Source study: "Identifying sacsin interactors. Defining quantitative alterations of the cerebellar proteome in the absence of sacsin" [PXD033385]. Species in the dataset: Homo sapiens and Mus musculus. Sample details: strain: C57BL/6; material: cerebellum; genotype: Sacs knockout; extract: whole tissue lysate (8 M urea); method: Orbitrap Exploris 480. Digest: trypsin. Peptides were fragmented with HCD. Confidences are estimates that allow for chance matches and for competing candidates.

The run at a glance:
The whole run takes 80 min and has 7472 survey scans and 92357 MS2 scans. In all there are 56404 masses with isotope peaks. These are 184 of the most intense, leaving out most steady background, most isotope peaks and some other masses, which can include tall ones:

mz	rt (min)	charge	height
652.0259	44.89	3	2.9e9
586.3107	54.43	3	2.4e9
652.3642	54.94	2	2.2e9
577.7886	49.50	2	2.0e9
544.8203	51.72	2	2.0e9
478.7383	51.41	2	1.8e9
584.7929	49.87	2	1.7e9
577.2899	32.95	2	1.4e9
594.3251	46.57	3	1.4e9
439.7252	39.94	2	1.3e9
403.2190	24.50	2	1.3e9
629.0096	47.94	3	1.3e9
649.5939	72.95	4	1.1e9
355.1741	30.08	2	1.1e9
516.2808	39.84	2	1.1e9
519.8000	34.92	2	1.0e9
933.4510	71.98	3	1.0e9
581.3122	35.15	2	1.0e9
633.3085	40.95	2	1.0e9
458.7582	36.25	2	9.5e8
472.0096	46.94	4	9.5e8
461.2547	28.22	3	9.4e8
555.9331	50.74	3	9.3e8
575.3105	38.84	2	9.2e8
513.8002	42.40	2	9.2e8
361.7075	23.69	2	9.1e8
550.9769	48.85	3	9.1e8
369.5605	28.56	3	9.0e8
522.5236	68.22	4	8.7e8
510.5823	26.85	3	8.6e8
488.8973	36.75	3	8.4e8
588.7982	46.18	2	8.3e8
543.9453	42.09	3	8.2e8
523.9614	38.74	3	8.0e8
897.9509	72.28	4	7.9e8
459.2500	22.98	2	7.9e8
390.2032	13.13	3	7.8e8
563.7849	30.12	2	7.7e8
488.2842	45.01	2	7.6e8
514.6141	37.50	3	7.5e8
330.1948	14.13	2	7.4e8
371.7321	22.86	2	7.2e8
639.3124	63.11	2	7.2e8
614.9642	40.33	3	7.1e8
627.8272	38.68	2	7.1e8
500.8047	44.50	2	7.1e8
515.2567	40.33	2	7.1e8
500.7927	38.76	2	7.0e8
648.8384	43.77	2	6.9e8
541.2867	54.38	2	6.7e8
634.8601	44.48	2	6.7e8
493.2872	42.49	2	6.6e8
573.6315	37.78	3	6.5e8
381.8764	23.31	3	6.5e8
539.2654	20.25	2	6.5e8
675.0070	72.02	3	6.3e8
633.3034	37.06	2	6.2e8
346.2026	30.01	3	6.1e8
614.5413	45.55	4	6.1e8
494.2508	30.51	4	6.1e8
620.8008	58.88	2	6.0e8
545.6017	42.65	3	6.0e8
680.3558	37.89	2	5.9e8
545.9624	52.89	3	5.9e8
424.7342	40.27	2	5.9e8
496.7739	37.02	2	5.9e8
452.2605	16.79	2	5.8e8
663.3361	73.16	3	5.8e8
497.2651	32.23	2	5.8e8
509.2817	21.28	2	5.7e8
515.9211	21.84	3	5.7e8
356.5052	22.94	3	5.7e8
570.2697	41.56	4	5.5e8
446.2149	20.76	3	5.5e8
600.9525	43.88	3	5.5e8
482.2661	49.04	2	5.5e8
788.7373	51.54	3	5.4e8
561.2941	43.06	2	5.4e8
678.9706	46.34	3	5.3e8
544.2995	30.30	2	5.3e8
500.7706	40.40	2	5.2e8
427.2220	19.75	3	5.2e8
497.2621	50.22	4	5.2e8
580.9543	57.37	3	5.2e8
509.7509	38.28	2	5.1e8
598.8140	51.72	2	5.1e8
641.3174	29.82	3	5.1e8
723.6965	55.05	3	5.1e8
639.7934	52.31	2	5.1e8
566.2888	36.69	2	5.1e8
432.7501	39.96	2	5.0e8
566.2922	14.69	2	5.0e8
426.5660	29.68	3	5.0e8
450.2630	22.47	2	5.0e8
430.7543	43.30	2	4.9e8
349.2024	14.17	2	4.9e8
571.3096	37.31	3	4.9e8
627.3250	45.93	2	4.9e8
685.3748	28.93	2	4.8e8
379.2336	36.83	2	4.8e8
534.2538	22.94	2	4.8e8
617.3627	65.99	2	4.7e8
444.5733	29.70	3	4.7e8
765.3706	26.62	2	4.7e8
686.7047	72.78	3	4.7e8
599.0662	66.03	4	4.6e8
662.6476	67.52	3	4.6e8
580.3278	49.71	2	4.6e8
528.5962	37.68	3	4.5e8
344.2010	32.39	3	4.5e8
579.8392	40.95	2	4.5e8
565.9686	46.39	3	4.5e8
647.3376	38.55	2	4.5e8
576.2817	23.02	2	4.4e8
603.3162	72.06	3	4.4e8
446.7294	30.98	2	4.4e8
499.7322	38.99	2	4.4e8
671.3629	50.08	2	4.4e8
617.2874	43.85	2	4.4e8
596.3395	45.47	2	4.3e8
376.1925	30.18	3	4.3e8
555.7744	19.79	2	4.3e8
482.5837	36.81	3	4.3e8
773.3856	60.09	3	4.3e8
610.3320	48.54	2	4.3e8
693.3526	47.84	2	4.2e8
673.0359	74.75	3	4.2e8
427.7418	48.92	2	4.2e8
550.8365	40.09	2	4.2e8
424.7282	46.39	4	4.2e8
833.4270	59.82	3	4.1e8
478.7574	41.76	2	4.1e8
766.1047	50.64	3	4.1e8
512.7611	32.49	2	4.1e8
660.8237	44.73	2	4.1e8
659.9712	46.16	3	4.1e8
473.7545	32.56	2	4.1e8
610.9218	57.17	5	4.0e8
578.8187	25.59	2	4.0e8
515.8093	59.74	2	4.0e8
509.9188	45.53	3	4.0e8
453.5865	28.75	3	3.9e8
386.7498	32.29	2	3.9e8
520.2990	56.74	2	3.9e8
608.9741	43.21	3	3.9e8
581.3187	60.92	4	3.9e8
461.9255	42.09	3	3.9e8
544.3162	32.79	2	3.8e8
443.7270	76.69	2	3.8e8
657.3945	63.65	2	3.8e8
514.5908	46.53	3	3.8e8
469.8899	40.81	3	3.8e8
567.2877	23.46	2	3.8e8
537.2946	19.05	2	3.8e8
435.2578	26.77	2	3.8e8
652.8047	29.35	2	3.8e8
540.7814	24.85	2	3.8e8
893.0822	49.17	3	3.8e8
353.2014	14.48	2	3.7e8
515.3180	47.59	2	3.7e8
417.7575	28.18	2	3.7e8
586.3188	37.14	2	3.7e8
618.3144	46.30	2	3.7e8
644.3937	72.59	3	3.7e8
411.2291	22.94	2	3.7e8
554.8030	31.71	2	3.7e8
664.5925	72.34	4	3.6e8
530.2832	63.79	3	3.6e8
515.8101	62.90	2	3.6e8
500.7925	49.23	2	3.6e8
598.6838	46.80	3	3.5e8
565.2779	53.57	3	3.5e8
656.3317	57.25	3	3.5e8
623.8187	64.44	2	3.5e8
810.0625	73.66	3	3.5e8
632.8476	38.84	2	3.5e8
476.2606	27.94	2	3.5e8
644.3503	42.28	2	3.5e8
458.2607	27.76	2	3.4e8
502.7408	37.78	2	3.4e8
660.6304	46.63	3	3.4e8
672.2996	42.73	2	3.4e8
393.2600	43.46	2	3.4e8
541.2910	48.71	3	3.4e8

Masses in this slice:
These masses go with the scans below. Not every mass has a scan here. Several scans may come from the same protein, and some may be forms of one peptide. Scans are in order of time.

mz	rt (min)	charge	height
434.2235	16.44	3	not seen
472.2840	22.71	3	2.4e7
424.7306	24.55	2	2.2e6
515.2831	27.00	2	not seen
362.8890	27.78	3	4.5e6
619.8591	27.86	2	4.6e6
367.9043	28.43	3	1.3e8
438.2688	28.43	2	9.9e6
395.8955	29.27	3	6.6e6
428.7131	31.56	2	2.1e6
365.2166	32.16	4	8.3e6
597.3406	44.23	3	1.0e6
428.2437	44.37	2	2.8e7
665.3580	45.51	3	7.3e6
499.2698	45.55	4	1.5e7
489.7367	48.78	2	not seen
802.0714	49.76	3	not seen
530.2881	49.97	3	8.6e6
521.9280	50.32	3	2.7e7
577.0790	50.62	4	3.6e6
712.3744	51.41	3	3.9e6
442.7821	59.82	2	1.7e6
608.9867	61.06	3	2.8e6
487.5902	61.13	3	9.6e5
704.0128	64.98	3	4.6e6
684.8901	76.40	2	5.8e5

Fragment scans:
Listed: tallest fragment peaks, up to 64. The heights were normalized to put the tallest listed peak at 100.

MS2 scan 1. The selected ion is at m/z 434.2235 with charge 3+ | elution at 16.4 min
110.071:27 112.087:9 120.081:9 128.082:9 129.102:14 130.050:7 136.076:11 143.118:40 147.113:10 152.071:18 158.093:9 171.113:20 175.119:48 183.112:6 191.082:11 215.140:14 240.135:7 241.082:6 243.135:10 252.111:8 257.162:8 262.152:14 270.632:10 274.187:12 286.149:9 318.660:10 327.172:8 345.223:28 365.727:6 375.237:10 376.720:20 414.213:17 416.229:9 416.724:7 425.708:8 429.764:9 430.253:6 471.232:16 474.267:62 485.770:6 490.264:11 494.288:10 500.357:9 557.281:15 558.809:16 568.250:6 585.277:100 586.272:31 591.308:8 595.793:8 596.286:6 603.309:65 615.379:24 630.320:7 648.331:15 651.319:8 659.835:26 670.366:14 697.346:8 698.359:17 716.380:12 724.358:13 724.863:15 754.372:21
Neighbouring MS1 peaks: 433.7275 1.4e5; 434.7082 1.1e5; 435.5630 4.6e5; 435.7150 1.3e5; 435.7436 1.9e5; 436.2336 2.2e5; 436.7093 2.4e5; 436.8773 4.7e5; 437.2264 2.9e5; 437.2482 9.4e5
Ion assignments: 175.12 (y1 +R) | 274.19 (y2 +V) | 345.22 (y3 +A) | 474.27 (y4 +E) | 603.31 (y5 +E) | 716.38 (y6 +I) | 286.15 (b2 +RE) | 414.21 (b3 +Q) | 471.23 (b4 +G) | 585.28 (b5 +N) | 698.36 (b6 +I) | 158.09 (y1-NH3) | 257.16 (y2-NH3) | 586.27 (y5-NH3) | 568.25 (b5-NH3) | 557.28 (a5) | 670.37 (a6) | 143.12 (internal-AV-CO) | 171.11 (internal-AV) | 215.14 (internal-IE-CO) | 243.14 (internal-IE) | 112.09 (imm(R-NH3))
Putative peptide: REQGNIEEAVR
Match confidence: 0.99
Could also be: none close
Protein: UDP-N-acetylglucosamine--peptide N-acetylglucosaminyltransferase 110 kDa subunit (Ogt, Q8CGY8)

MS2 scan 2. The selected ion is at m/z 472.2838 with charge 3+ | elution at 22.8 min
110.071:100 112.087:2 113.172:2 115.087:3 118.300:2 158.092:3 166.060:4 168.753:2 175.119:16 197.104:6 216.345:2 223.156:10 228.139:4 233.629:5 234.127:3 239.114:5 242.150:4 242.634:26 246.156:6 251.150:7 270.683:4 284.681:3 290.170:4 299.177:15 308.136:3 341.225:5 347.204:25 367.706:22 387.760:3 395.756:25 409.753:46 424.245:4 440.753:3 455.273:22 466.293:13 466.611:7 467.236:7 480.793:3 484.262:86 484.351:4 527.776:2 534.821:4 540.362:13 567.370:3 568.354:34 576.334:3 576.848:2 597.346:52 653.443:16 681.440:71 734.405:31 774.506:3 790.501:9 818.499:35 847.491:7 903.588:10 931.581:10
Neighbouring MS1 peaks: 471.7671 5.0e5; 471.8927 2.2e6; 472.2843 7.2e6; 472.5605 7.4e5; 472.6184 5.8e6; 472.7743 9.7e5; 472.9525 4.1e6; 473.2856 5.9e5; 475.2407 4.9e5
Ion assignments: 175.12 (y1 +R) | 246.16 (y2 +A) | 347.20 (y3 +T) | 484.26 (y4 +H) | 242.63 (y4++) | 597.35 (y5 +I) | 299.18 (y5++) | 734.41 (y6 +H) | 367.71 (y6++) | 847.49 (y7 +L) | 424.25 (y7++) | 480.79 (y8++ +I) | 455.27 (b4) | 228.14 (b4++) | 568.35 (b5 +I) | 284.68 (b5++) | 681.44 (b6 +L) | 341.23 (b6++) | 818.50 (b7 +H) | 409.75 (b7++) | 931.58 (b8 +I) | 466.29 (b8++) | 534.82 (b9++ +H) | 158.09 (y1-NH3) | 467.24 (y4-NH3) | 233.63 (y4-H2O++) | 290.17 (y5-H2O++) | 197.10 (b2-NH3) | 540.36 (a5) | 653.44 (a6) | 790.50 (a7) | 903.59 (a8) | 466.61 (prec-NH3+++) | 223.16 (internal-LH-CO) | 239.11 (internal-HT) | 242.15 (internal-LQ) | 251.15 (internal-LH) | 110.07 (imm(H)) | 112.09 (imm(R-NH3))
Putative peptide: GRLQILHIHTAR
Match confidence: 0.99
Could also be: none close
Protein: Vesicle-fusing ATPase (Nsf, P46460)

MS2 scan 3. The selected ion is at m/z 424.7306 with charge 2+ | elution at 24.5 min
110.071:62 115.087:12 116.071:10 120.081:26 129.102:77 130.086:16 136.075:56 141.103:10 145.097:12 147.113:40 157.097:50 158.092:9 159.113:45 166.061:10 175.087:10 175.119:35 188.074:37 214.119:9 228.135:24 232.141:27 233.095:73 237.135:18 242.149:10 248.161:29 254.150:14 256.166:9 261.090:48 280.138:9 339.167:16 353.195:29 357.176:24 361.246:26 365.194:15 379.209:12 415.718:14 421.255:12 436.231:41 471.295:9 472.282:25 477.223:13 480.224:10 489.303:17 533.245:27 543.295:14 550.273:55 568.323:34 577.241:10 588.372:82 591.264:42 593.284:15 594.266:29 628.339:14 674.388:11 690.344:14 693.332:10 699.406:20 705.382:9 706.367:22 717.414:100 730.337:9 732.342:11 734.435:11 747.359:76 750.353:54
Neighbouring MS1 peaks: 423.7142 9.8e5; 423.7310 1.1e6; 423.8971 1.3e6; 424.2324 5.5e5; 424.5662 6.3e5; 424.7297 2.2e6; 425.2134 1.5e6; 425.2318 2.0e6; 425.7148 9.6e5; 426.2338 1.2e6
Ion assignments: 147.11 (y1 +K) | 248.16 (y2 +T) | 361.25 (y3 +L) | 489.30 (y4 +Q) | 588.37 (y5 +V) | 717.41 (y6 +E) | 261.09 (b2 +ME) | 129.10 (y1-H2O) | 130.09 (y1-NH3) | 471.30 (y4-H2O) | 472.28 (y4-NH3) | 699.41 (y6-H2O) | 233.10 (a2) | 339.17 (internal-EVQ-H2O) | 357.18 (internal-EVQ)
Putative peptide: MEVQLTK
Match confidence: 0.99
Could also be: none close
Protein: Intermembrane lipid transfer protein VPS13C (Vps13c, Q8BX70)

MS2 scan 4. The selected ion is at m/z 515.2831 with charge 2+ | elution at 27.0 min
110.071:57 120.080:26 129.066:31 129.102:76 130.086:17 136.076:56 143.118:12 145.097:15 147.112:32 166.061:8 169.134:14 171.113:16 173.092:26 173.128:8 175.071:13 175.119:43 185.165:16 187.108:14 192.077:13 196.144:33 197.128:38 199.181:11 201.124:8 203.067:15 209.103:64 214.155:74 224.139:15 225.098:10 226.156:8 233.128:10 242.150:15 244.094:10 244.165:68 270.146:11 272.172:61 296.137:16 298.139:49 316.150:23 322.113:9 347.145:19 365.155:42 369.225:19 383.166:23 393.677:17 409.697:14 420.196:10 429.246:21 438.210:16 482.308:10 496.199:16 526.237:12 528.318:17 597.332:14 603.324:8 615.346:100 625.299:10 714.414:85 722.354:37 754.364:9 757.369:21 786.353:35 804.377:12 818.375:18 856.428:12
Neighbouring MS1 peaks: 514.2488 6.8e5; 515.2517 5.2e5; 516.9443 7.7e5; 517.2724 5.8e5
Ion assignments: 147.11 (y1 +K) | 244.17 (y2 +P) | 429.25 (y4 +GQ) | 528.32 (y5 +V) | 615.35 (y6 +S) | 714.41 (y7 +V) | 203.07 (b2 +DS) | 316.15 (b3 +I) | 129.10 (y1-H2O) | 130.09 (y1-NH3) | 226.16 (y2-H2O) | 597.33 (y6-H2O) | 298.14 (b3-H2O) | 175.07 (a2)
Putative peptide: DSIVSVGQPK
Match confidence: 0.99
Could also be: none close
Protein: Synaptic vesicle glycoprotein 2C (Sv2c, Q69ZS6)

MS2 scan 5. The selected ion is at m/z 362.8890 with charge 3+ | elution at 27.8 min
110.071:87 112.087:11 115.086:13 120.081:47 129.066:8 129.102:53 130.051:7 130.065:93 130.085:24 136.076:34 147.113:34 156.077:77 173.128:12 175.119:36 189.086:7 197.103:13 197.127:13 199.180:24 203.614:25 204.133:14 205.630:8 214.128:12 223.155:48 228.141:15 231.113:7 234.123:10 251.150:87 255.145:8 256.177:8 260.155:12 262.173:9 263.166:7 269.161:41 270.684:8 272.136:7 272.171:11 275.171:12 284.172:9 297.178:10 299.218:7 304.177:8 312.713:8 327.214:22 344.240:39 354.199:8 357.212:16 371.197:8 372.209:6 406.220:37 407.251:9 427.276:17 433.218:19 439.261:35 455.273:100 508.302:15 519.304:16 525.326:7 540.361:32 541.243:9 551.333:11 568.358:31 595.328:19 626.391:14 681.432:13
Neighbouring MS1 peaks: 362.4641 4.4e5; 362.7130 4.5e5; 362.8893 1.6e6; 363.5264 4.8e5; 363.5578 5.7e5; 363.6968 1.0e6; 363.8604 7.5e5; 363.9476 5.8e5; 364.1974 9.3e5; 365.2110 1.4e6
Relative to scan 2, this peptide measures about 328.18 Da lighter. Shared peaks include that scan's b4, b4++ and b5. Shifted by that mass, divided by the ion's charge: that scan's y4 to 156.08 (y1 here), y5 to 269.16 (y2 here), y6 to 406.22 (y3 here), y6++ to 203.61 (y3++ here), y7 to 519.30 (y4 here).
Ion assignments: 156.08 (y1 +H) | 269.16 (y2 +I) | 406.22 (y3 +H) | 203.61 (y3++) | 519.30 (y4 +L) | 260.16 (y4++) | 214.13 (b2 +GR) | 327.21 (b3 +L) | 455.27 (b4 +Q) | 228.14 (b4++) | 568.36 (b5 +I) | 251.15 (y2-H2O) | 197.10 (b2-NH3) | 551.33 (b5-NH3) | 299.22 (a3) | 427.28 (a4) | 540.36 (a5) | 357.21 (prec-NH3+++) | 110.07 (imm(H)) | 112.09 (imm(R-NH3))
Putative peptide: GRLQILHIH
Match confidence: 0.99
Could also be: none close
Protein: Vesicle-fusing ATPase (Nsf, P46460)

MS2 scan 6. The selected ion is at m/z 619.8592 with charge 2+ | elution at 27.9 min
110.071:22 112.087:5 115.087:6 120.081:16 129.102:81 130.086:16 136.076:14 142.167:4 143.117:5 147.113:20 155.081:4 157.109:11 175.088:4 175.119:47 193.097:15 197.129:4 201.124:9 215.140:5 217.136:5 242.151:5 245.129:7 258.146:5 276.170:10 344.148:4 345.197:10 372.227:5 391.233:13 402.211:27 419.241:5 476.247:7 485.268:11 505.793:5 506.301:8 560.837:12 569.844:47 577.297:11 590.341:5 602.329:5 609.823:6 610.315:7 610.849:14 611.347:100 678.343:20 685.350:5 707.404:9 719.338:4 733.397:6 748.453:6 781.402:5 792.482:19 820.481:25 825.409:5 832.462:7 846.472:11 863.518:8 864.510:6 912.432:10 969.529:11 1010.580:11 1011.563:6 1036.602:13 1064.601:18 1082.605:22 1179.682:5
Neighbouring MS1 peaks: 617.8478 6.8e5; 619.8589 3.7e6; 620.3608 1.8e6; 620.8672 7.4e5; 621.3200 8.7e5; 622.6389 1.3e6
Ion assignments: 175.12 (y1 +R) | 419.24 (y3 +PF) | 733.40 (y6 +SNI) | 832.46 (y7 +V) | 969.53 (y8 +H) | 485.27 (y8++) | 1082.61 (y9 +L) | 707.40 (b6) | 820.48 (b7 +I) | 1064.60 (b9 +PF) | 157.11 (y1-H2O) | 402.21 (y3-NH3) | 345.20 (b6-H2O++) | 792.48 (a7) | 1036.60 (a9) | 610.85 (prec-H2O++) | 611.35 (prec-NH3++) | 217.14 (internal-PF-CO) | 245.13 (internal-PF) | 110.07 (imm(H)) | 112.09 (imm(R-NH3)) | 120.08 (imm(F))
Putative peptide: RLHVSNIPFR
Match confidence: 0.99
Could also be: none close
Protein: RNA binding protein fox-1 homolog 3 (Rbfox3, Q8BIF2) (or a close relative)

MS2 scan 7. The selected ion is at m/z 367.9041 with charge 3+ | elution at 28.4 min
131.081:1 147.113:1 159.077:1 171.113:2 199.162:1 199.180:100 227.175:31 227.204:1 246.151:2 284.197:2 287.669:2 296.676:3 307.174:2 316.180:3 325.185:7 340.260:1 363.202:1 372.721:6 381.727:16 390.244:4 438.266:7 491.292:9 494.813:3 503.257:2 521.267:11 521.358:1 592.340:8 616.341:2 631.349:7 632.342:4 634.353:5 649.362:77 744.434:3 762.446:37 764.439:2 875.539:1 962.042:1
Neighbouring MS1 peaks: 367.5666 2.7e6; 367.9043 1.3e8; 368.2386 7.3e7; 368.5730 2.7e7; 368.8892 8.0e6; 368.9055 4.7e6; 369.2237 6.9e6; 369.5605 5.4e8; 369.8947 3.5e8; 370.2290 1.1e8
Ion assignments: 147.11 (y1 +K) | 390.24 (y3 +SR) | 491.29 (y4 +T) | 246.15 (y4++) | 592.34 (y5 +T) | 296.68 (y5++) | 649.36 (y6 +G) | 325.19 (y6++) | 762.45 (y7 +I) | 381.73 (y7++) | 875.54 (y8 +I) | 438.27 (y8++) | 494.81 (y9++ +L) | 227.18 (b2 +LL) | 340.26 (b3 +I) | 287.67 (y5-H2O++) | 631.35 (y6-H2O) | 632.34 (y6-NH3) | 316.18 (y6-H2O++) | 744.43 (y7-H2O) | 372.72 (y7-H2O++) | 199.18 (a2) | 131.08 (internal-GT-CO) | 159.08 (internal-GT) | 171.11 (internal-IG) | 284.20 (internal-IIG)
Putative peptide: LLIIGTTSRK
Match confidence: 0.99
Could also be: none close
Protein: Vesicle-fusing ATPase (Nsf, P46460)

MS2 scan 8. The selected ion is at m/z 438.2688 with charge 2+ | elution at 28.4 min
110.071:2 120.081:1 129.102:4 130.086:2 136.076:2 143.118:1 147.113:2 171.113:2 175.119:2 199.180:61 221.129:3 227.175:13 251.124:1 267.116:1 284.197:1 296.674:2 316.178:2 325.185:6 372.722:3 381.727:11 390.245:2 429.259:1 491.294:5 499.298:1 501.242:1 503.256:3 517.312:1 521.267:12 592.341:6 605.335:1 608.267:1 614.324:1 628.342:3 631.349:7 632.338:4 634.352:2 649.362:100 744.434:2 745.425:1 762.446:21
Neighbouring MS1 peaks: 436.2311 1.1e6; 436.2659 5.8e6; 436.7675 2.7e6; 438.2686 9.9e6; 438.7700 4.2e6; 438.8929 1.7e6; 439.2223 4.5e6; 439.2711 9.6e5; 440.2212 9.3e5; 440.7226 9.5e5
Compared with scan 7, this peptide measures about 226.17 Da lighter. The two peak together, so the shorter may have broken off the longer in the ion source. The peaks in common include scan 7's y3, y4, y5, y5++, y6, y6++, y7 and y7++.
Ion assignments: 147.11 (y1 +K) | 390.25 (y3 +SR) | 491.29 (y4 +T) | 592.34 (y5 +T) | 296.67 (y5++) | 649.36 (y6 +G) | 325.19 (y6++) | 762.45 (y7 +I) | 381.73 (y7++) | 227.18 (b2 +II) | 284.20 (b3 +G) | 129.10 (y1-H2O) | 130.09 (y1-NH3) | 631.35 (y6-H2O) | 632.34 (y6-NH3) | 316.18 (y6-H2O++) | 744.43 (y7-H2O) | 745.43 (y7-NH3) | 372.72 (y7-H2O++) | 199.18 (a2) | 143.12 (internal-IG-CO) | 171.11 (internal-IG)
Putative peptide: IIGTTSRK
Match confidence: 0.99
Could also be: none close
Protein: Vesicle-fusing ATPase (Nsf, P46460)

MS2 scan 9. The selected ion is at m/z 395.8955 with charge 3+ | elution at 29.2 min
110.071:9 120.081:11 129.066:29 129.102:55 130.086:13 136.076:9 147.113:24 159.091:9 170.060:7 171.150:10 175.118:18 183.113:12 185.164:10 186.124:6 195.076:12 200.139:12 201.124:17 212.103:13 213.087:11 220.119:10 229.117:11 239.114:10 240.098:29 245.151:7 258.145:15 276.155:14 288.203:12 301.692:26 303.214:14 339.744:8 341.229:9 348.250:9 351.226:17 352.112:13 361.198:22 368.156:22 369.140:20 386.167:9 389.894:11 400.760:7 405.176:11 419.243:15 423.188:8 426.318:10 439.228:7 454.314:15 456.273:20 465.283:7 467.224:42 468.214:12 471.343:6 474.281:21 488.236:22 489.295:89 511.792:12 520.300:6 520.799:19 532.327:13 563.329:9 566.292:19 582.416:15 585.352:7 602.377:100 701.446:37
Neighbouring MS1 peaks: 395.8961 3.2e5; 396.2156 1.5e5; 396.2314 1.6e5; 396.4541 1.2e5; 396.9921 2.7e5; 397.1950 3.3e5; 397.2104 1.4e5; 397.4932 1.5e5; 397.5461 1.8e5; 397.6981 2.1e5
Ion assignments: 147.11 (y1 +K) | 303.21 (y2 +R) | 489.30 (y3 +W) | 245.15 (y3++) | 602.38 (y4 +L) | 301.69 (y4++) | 701.45 (y5 +V) | 351.23 (y5++) | 400.76 (y6++ +V) | 465.28 (y7++ +E) | 386.17 (b3 +QQE) | 129.10 (y1-H2O) | 130.09 (y1-NH3) | 585.35 (y4-NH3) | 456.27 (y7-H2O++) | 520.80 (y8-NH3++) | 239.11 (b2-H2O) | 240.10 (b2-NH3) | 368.16 (b3-H2O) | 369.14 (b3-NH3) | 467.22 (b4-H2O) | 468.21 (b4-NH3) | 566.29 (b5-H2O) | 389.89 (prec-H2O+++) | 201.12 (internal-EV-CO) | 229.12 (internal-EV) | 159.09 (imm(W))
Putative peptide: QQEVVLWRK
Match confidence: 0.99
Could also be: none close
Protein: Vacuolar protein sorting-associated protein 26B (Vps26b, Q8C0E2)

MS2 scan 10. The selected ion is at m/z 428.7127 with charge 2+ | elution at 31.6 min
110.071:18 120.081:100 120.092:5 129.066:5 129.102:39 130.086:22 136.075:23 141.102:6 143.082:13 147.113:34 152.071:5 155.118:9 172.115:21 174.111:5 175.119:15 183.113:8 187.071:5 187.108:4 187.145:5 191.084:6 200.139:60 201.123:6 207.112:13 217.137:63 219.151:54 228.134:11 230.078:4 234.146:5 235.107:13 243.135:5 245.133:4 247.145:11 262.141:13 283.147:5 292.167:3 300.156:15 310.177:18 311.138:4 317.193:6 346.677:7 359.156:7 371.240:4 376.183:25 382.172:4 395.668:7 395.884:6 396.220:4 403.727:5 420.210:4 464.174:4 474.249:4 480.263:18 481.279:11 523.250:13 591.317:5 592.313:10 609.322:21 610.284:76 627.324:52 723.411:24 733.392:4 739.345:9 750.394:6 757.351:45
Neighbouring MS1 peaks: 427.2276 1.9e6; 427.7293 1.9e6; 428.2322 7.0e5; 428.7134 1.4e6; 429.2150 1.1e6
Ion assignments: 147.11 (y1 +K) | 262.14 (y2 +D) | 376.18 (y3 +N) | 523.25 (y4 +F) | 610.28 (y5 +S) | 757.35 (y6 +F) | 247.15 (b2 +VF) | 129.10 (y1-H2O) | 130.09 (y1-NH3) | 359.16 (y3-NH3) | 739.35 (y6-H2O) | 219.15 (a2) | 120.08 (imm(F))
Putative peptide: VFSFNDK
Match confidence: 0.99
Could also be: none close
Protein: Vesicle-fusing ATPase (Nsf, P46460)

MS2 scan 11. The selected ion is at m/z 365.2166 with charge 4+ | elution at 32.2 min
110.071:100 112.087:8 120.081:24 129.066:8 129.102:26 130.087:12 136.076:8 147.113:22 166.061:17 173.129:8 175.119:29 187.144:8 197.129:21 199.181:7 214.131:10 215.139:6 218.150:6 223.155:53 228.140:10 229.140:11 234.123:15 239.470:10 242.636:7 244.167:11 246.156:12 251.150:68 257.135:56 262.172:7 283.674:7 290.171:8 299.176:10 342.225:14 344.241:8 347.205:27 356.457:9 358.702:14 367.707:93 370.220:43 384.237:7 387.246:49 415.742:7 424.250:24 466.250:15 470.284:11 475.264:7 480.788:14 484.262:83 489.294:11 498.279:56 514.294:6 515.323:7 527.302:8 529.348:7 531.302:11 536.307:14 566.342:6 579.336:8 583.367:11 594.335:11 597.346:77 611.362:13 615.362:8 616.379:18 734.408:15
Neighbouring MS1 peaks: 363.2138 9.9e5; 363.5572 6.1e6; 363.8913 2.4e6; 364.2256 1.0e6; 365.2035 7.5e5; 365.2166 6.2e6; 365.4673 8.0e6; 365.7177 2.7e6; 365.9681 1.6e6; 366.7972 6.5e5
Compared with scan 2, the neutral mass is about 43.01 Da heavier. The peaks in common include that scan's y4, y4++, y5, y5++, y6, y6++, y7++ and y8++. Shifted by that mass: scan 2's b4 to 498.28, b5 to 611.36.
Ion assignments: 175.12 (y1 +R) | 246.16 (y2 +A) | 347.21 (y3 +T) | 484.26 (y4 +H) | 242.64 (y4++) | 597.35 (y5 +I) | 299.18 (y5++) | 734.41 (y6 +H) | 367.71 (y6++) | 424.25 (y7++ +L) | 480.79 (y8++ +I) | 257.14 (b2 +(carb)-GR) | 370.22 (b3 +L) | 498.28 (b4 +Q) | 611.36 (b5 +I) | 466.25 (y4-H2O) | 234.12 (y4-NH3++) | 579.34 (y5-H2O) | 290.17 (y5-H2O++) | 358.70 (y6-H2O++) | 536.31 (y9-NH3++) | 594.34 (b5-NH3) | 229.14 (a2) | 342.23 (a3) | 470.28 (a4) | 583.37 (a5) | 223.16 (internal-LH-CO) | 251.15 (internal-LH) | 110.07 (imm(H)) | 112.09 (imm(R-NH3))
Putative peptide: (carb)-GRLQILHIHTAR
Match confidence: 0.80
Could also be: none close
Protein: Vesicle-fusing ATPase (Nsf, P46460), if the peptide is right

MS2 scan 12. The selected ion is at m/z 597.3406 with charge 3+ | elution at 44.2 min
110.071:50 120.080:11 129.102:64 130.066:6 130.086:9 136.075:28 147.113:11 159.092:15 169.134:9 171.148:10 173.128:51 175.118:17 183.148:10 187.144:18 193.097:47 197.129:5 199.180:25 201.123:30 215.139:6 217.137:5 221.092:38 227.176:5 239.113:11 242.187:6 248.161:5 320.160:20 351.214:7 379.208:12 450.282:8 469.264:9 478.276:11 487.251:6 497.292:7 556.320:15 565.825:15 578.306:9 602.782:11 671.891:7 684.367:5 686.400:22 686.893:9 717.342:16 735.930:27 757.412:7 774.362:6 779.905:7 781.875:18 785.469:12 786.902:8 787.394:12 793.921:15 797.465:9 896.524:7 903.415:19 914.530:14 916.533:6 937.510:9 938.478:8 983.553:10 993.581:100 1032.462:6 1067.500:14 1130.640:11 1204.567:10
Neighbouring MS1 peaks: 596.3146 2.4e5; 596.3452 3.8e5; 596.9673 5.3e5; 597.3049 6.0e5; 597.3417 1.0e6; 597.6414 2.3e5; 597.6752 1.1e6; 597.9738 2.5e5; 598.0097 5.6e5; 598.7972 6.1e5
Ion assignments: 175.12 (y1 +R) | 556.32 (y5) | 684.37 (y6 +Q) | 797.47 (y7 +I) | 896.52 (y8 +V) | 993.58 (y9 +P) | 497.29 (y9++) | 1130.64 (y10 +H) | 565.83 (y10++) | 686.40 (y13++ +GAI) | 735.93 (y14++ +V) | 785.47 (y15++ +V) | 221.09 (b2 +GY) | 320.16 (b3 +V) | 193.10 (a2) | 169.13 (internal-PV-CO) | 197.13 (internal-PV) | 379.21 (internal-GAIH) | 110.07 (imm(H)) | 136.08 (imm(Y))
Putative peptide: GYVVGAIHPVIQPVGQR
Match confidence: 0.99
Could also be: none close
Protein: Raftlin-2 (Rftn2, Q8CHX7)

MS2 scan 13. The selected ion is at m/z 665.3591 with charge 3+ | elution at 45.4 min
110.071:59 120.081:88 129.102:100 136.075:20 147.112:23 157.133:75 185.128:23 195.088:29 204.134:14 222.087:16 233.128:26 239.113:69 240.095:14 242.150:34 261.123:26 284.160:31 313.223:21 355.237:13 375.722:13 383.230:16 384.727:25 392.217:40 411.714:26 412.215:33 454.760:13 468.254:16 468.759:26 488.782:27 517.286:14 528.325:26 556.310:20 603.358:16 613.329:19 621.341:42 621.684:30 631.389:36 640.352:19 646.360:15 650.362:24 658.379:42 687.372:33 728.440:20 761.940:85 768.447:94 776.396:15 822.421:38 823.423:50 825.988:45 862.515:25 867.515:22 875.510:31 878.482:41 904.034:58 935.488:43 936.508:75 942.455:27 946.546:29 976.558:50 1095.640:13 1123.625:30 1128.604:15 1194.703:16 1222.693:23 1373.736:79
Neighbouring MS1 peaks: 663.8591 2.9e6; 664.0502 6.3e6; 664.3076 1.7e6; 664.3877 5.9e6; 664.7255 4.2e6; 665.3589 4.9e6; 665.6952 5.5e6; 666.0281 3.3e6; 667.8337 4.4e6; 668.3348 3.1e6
Ion assignments: 147.11 (y1 +K) | 528.33 (y4 +PQR) | 728.44 (y6 +SL) | 875.51 (y7 +F) | 946.55 (y8 +A) | 1373.74 (y12) | 687.37 (y12++) | 878.48 (y16++) | 239.11 (b2 +TH) | 621.34 (b6) | 129.10 (y1-H2O) | 284.16 (internal-PSV) | 383.23 (internal-PSVV) | 110.07 (imm(H)) | 120.08 (imm(F))
Putative peptide: THPSVVPGC(cam)IAFSLPQRK
Match confidence: 0.90
Could also be: none close
Protein: Vesicle-fusing ATPase (Nsf, P46460)
Another precursor seems to contribute: APIRPDIVNFVHTNLRK (3+), giving 631.39 (y5) | 650.36 (b6) | 768.45 (y6) | 862.52 (b8) | 867.52 (y7) | 976.56 (b9) | 1123.63 (b10) | 1222.69 (b11)

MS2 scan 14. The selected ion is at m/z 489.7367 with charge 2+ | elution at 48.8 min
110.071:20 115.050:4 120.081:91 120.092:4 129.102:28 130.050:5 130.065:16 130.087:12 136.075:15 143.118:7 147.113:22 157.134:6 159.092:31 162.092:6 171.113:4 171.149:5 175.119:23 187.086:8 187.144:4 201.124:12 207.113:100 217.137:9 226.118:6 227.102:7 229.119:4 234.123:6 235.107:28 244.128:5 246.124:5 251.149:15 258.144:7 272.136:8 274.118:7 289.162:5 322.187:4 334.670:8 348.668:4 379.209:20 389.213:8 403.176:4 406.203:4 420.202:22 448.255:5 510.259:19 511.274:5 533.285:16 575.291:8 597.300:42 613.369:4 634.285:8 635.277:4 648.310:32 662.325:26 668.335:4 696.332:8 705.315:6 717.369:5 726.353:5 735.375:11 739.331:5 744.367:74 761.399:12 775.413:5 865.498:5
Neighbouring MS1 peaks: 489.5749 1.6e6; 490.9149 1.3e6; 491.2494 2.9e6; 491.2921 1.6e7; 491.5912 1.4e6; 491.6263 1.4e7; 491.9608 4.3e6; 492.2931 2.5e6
Ion assignments: 175.12 (y1 +R) | 322.19 (y2 +F) | 597.30 (y5 +SST) | 744.37 (y6 +F) | 235.11 (b2 +SF) | 726.35 (y6-H2O) | 207.11 (a2) | 120.08 (imm(F))
Putative peptide: SFFSSTFR
Match confidence: 0.98
Could also be: none close
Protein: Exophilin-5 (Exph5, Q0VAV2)

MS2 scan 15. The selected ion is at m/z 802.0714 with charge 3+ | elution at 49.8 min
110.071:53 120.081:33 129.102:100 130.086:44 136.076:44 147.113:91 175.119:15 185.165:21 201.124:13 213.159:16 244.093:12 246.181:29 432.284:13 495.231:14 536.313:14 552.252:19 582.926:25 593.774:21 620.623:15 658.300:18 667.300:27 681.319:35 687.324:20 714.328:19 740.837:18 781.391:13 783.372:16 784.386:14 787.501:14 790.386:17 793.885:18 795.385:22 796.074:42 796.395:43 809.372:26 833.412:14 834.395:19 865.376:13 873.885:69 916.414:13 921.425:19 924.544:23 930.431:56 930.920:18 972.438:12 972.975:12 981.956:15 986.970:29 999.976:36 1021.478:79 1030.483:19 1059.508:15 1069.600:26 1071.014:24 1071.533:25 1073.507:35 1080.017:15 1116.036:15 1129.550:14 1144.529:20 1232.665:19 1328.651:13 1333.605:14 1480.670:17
Ion assignments: 147.11 (y1 +K) | 246.18 (y2 +V) | 432.28 (y4 +SV) | 787.50 (y7 +ELI) | 924.54 (y8 +H) | 536.31 (y9++ +F) | 714.33 (b6) | 495.23 (b8++ +FQ) | 552.25 (b9++ +N) | 1333.61 (b11 +TE) | 667.30 (b11++) | 1480.67 (b12 +F) | 740.84 (b12++) | 809.37 (b13++ +H) | 873.89 (b14++ +E) | 930.43 (b15++ +L) | 986.97 (b16++ +I) | 1030.48 (b17++ +S) | 1080.02 (b18++ +V) | 1129.55 (b19++ +V) | 129.10 (y1-H2O) | 130.09 (y1-NH3) | 972.44 (b8-NH3) | 593.77 (b10-H2O++) | 658.30 (b11-H2O++) | 865.38 (b14-NH3++) | 921.43 (b15-H2O++) | 1021.48 (b17-H2O++) | 1071.01 (b18-H2O++) | 796.07 (prec-H2O+++) | 796.40 (prec-NH3+++) | 201.12 (internal-IS) | 110.07 (imm(H)) | 120.08 (imm(F))
Putative peptide: FTDRGHFQNTEFHELISVVK
Match confidence: 0.99
Could also be: none close
Protein: Serine hydrolase RBBP9 (Rbbp9, O88851)

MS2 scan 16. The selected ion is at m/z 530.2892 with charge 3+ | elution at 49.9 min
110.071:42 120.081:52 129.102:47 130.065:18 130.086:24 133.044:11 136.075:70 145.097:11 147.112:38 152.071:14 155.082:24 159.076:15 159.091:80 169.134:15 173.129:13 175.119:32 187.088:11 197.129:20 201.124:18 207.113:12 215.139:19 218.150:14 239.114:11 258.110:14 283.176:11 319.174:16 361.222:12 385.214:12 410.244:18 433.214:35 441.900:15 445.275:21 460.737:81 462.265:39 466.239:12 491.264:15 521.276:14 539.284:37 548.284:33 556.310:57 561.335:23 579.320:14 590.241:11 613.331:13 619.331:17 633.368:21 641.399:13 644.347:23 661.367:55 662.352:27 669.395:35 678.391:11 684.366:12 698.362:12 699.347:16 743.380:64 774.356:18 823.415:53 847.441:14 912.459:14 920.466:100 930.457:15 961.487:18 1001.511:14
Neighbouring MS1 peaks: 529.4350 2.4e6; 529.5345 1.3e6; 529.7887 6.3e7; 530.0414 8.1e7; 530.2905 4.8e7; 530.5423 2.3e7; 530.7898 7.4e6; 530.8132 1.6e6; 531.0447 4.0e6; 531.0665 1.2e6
Ion assignments: 147.11 (y1 +K) | 218.15 (y2 +A) | 491.26 (y4 +C(cam)L) | 619.33 (y5 +Q) | 823.42 (y7 +GF) | 920.47 (y8 +P) | 460.74 (y8++) | 556.31 (b5) | 669.40 (b6 +I) | 129.10 (y1-H2O) | 130.09 (y1-NH3) | 201.12 (y2-NH3) | 410.24 (b4-H2O) | 539.28 (b5-NH3) | 641.40 (a6) | 590.24 (internal-PGFQC(cam)) | 120.08 (imm(F)) | 133.04 (imm(C(cam)))
Putative peptide: KGLEQIPGFQC(cam)LAK
Match confidence: 0.99
Could also be: none close
Protein: Serine hydrolase RBBP9 (Rbbp9, O88851)

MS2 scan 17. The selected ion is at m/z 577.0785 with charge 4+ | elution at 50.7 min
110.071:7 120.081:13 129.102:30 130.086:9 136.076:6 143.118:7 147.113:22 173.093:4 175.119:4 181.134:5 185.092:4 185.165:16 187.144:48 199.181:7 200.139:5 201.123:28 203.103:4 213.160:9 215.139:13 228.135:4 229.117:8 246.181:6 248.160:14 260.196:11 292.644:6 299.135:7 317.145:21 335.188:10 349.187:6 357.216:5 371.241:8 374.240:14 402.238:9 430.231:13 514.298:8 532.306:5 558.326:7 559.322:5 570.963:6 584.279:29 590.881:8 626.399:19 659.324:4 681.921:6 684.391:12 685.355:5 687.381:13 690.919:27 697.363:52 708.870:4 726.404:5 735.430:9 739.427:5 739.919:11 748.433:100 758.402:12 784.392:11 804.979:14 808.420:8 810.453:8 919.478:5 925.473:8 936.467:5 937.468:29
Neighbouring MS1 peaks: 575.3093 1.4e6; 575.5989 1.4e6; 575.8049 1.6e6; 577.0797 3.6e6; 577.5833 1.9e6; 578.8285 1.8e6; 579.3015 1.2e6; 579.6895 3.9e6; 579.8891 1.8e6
Ion assignments: 147.11 (y1 +K) | 246.18 (y2 +V) | 590.88 (y10++) | 626.40 (y11++ +A) | 690.92 (y12++ +E) | 748.43 (y13++ +D) | 804.98 (y14++ +I) | 735.43 (y19+++) | 584.28 (b5) | 292.64 (b5++) | 697.36 (b6 +L) | 349.19 (b6++) | 810.45 (b7 +I) | 925.47 (b8 +D) | 687.38 (b18+++) | 129.10 (y1-H2O) | 130.09 (y1-NH3) | 357.22 (y3-H2O) | 681.92 (y12-H2O++) | 739.43 (y13-H2O++) | 739.92 (y13-NH3++) | 201.12 (internal-DL-CO) | 229.12 (internal-DL)
Putative peptide: TNRPDLIDEALLRPGRLEVK
Match confidence: 0.90
Could also be: none close
Protein: Vesicle-fusing ATPase (Nsf, P46460)

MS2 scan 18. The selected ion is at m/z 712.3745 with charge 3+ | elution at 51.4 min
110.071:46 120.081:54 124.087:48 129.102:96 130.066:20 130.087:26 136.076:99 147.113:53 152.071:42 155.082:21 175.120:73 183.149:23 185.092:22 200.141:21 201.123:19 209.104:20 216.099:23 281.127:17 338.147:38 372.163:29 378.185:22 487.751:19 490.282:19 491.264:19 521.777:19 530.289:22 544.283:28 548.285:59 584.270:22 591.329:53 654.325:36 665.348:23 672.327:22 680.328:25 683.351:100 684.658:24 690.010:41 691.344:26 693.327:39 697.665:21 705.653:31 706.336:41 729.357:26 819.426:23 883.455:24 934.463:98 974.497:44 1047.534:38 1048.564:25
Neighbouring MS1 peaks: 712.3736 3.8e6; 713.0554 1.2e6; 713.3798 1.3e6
Ion assignments: 175.12 (y1 +R) | 490.28 (y4 +FPA) | 591.33 (y5 +T) | 819.43 (y7 +EV) | 934.46 (y8 +D) | 1047.53 (y9 +L) | 129.10 (b2++ +KK) | 974.50 (b10) | 487.75 (b10++) | 544.28 (b11++ +I) | 120.08 (imm(F))
Putative peptide: KKGSISDGSNILDEVTFPAR via the M+1 peak
Match confidence: 0.90
Could also be: none close
Protein: Membrane protein MLC1 (Mlc1, Q8VHK5)

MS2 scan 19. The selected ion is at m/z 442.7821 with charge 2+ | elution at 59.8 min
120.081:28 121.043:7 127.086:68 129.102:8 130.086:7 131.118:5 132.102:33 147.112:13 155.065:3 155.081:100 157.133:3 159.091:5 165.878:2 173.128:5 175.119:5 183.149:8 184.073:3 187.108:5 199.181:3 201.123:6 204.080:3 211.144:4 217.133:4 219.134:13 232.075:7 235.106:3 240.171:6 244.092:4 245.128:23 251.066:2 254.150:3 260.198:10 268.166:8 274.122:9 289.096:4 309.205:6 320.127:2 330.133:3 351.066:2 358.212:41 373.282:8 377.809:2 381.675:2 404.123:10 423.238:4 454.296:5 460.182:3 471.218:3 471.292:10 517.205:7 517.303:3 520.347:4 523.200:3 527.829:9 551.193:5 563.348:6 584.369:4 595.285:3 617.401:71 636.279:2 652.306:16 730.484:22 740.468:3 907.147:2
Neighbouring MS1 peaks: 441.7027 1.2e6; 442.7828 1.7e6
Ion assignments: 147.11 (y1 +K) | 260.20 (y2 +I) | 373.28 (y3 +L) | 520.35 (y4 +F) | 617.40 (y5 +P) | 309.21 (y5++) | 730.48 (y6 +L) | 155.08 (b2 +GP) | 268.17 (b3 +L) | 129.10 (y1-H2O) | 130.09 (y1-NH3) | 127.09 (a2) | 240.17 (a3) | 183.15 (internal-PL-CO) | 211.14 (internal-PL) | 217.13 (internal-PF-CO) | 245.13 (internal-PF) | 358.21 (internal-LPF) | 120.08 (imm(F))
Putative peptide: GPLPFLIK
Match confidence: 0.99
Could also be: none close
Protein: Exophilin-5 (Exph5, Q0VAV2)

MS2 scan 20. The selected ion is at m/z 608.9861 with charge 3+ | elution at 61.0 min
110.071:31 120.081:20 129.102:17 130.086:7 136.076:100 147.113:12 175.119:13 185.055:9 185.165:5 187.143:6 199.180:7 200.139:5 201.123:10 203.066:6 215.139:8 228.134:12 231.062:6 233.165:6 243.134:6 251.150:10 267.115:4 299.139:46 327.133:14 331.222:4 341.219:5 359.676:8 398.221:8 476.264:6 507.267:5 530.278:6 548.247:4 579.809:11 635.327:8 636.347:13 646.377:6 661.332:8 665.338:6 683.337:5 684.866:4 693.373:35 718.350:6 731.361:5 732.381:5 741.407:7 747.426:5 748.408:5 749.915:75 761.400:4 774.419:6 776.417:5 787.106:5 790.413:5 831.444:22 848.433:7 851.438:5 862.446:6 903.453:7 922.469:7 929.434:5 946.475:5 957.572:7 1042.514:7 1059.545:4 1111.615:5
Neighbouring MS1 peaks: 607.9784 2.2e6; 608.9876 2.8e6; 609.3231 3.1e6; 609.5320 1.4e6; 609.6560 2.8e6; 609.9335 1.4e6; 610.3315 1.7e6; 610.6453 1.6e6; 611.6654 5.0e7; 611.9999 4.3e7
Ion assignments: 175.12 (y1 +R) | 331.22 (y2 +R) | 718.35 (y5 +EEE) | 359.68 (y5++) | 946.48 (y7 +ID) | 1059.55 (y8 +L) | 530.28 (y8++) | 579.81 (y9++ +V) | 636.35 (y10++ +L) | 693.37 (y11++ +N) | 749.92 (y12++ +L) | 831.44 (y13++ +Y) | 327.13 (b2 +YY) | 929.43 (y7-NH3) | 1042.51 (y8-NH3) | 684.87 (y11-NH3++) | 741.41 (y12-NH3++) | 748.41 (b6-H2O) | 299.14 (a2) | 200.14 (internal-LN-CO) | 228.13 (internal-LN) | 341.22 (internal-LNL) | 136.08 (imm(Y))
Putative peptide: YYLNLVLIDEEERR
Match confidence: 0.99
Could also be: none close
Protein: Vacuolar protein sorting-associated protein 26B (Vps26b, Q8C0E2)

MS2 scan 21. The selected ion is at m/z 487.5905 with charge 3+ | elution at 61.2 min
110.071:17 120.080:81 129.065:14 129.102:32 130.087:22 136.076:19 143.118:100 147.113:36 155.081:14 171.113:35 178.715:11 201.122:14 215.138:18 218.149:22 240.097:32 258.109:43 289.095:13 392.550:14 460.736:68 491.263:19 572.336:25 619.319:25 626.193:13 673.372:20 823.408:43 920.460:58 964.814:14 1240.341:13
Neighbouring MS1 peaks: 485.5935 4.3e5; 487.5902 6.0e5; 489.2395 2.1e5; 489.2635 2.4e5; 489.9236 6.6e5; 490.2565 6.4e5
Compared with scan 16, the neutral mass is about 128.10 Da lighter. Recurring here: that scan's y1, y2, y4, y5, y7, y8 and y8++.
Ion assignments: 147.11 (y1 +K) | 218.15 (y2 +A) | 491.26 (y4 +C(cam)L) | 619.32 (y5 +Q) | 823.41 (y7 +GF) | 920.46 (y8 +P) | 460.74 (y8++) | 171.11 (b2 +GL) | 129.10 (y1-H2O) | 130.09 (y1-NH3) | 201.12 (y2-NH3) | 143.12 (a2) | 155.08 (internal-PG) | 240.10 (internal-EQ-H2O) | 258.11 (internal-EQ) | 289.10 (internal-QC(cam)) | 120.08 (imm(F))
Putative peptide: GLEQIPGFQC(cam)LAK
Match confidence: 0.99
Could also be: none close
Protein: Serine hydrolase RBBP9 (Rbbp9, O88851)

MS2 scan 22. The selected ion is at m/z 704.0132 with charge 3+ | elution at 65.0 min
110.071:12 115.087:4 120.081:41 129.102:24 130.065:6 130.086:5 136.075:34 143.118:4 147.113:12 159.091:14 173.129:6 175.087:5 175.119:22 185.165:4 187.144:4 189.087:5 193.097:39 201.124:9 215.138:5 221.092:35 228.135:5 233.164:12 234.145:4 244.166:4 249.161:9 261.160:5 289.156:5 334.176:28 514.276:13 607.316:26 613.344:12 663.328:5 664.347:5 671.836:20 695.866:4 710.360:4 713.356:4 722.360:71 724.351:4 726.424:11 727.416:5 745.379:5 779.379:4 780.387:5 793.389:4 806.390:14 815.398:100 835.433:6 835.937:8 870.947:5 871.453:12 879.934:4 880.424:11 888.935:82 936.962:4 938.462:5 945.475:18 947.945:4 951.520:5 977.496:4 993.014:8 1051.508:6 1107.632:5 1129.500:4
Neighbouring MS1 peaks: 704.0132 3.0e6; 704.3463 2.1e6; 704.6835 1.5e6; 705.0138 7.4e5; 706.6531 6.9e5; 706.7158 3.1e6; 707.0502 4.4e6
Ion assignments: 175.12 (y1 +R) | 514.28 (y8++) | 607.32 (y9++ +W) | 671.84 (y10++ +E) | 722.36 (y11++ +T) | 815.40 (y12++ +W) | 888.94 (y13++ +F) | 945.48 (y14++ +L) | 221.09 (b2 +GY) | 334.18 (b3 +L) | 663.33 (y10-NH3++) | 713.36 (y11-H2O++) | 806.39 (y12-H2O++) | 879.93 (y13-H2O++) | 880.42 (y13-NH3++) | 936.96 (y14-NH3++) | 193.10 (a2) | 233.16 (internal-LF-CO) | 261.16 (internal-LF) | 110.07 (imm(H)) | 120.08 (imm(F)) | 136.08 (imm(Y)) | 159.09 (imm(W))
Putative peptide: GYLFWTEWGHYPRIER
Match confidence: 0.99
Could also be: none close
Protein: Prolow-density lipoprotein receptor-related protein 1 (Lrp1, Q91ZX7)

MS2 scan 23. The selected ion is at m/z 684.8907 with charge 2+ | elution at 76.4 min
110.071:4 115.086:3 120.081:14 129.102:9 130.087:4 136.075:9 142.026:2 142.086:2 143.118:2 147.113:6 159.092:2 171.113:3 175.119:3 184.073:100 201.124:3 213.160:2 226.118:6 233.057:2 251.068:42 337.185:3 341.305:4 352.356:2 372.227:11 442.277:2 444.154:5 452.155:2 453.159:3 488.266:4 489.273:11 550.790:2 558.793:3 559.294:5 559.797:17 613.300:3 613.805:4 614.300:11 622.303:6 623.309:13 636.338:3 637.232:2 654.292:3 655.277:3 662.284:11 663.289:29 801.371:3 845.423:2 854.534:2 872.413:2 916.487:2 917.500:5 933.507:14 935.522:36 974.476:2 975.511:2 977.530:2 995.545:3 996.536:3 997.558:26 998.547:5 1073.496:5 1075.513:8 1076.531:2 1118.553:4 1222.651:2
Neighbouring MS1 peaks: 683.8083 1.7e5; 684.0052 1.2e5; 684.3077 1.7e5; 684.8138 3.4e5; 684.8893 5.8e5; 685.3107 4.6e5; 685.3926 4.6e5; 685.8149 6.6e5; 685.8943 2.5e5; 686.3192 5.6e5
Ion assignments: nothing assigned
Putative peptide: no confident match

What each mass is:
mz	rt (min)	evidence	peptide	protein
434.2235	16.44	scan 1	REQGNIEEAVR	Ogt
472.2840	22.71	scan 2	GRLQILHIHTAR	Nsf
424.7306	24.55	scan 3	MEVQLTK	Vps13c
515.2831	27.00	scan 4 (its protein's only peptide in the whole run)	DSIVSVGQPK	Sv2c (rests on one peptide)
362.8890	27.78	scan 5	GRLQILHIH	Nsf
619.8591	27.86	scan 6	RLHVSNIPFR	Rbfox3 (or a close relative)
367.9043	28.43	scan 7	LLIIGTTSRK	Nsf
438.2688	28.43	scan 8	IIGTTSRK	Nsf
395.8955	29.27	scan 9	QQEVVLWRK	Vps26b
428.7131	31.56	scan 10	VFSFNDK	Nsf
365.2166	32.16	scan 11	(carb)-GRLQILHIHTAR (uncertain)	Nsf, if the peptide is right
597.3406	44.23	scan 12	GYVVGAIHPVIQPVGQR	Rftn2
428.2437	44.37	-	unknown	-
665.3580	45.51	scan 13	THPSVVPGC(cam)IAFSLPQRK	Nsf
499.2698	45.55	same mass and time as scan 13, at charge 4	THPSVVPGC(cam)IAFSLPQRK	Nsf
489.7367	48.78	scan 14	SFFSSTFR	Exph5
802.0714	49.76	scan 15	FTDRGHFQNTEFHELISVVK	Rbbp9
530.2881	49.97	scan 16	KGLEQIPGFQC(cam)LAK	Rbbp9
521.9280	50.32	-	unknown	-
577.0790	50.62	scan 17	TNRPDLIDEALLRPGRLEVK	Nsf
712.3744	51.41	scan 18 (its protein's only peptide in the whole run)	KKGSISDGSNILDEVTFPAR via the M+1 peak	Mlc1 (rests on one peptide)
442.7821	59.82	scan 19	GPLPFLIK	Exph5
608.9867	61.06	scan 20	YYLNLVLIDEEERR	Vps26b
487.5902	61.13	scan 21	GLEQIPGFQC(cam)LAK	Rbbp9
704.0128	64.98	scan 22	GYLFWTEWGHYPRIER	Lrp1
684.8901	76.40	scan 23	unknown	-

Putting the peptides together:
- Scans 2, 5, 7, 8, 10, 13 and 17: 7 peptides of Vesicle-fusing ATPase (Nsf, P46460). These scans cover residues 51-68, 137-143, 373-392, 402-413 and 640-649 of its 744 residues. Scan 11 may belong here too.
- Scans 9 and 20: 2 peptides of Vacuolar protein sorting-associated protein 26B (Vps26b, Q8C0E2). These scans cover residues 270-283 and 287-295 of its 336 residues.
- Scans 14 and 19: 2 peptides of Exophilin-5 (Exph5, Q0VAV2). These scans cover residues 455-462 and 1106-1113 of its 1960 residues.
- Scans 15, 16 and 21: 3 peptides of Serine hydrolase RBBP9 (Rbbp9, O88851). These scans cover residues 29-42 and 160-179 of its 186 residues.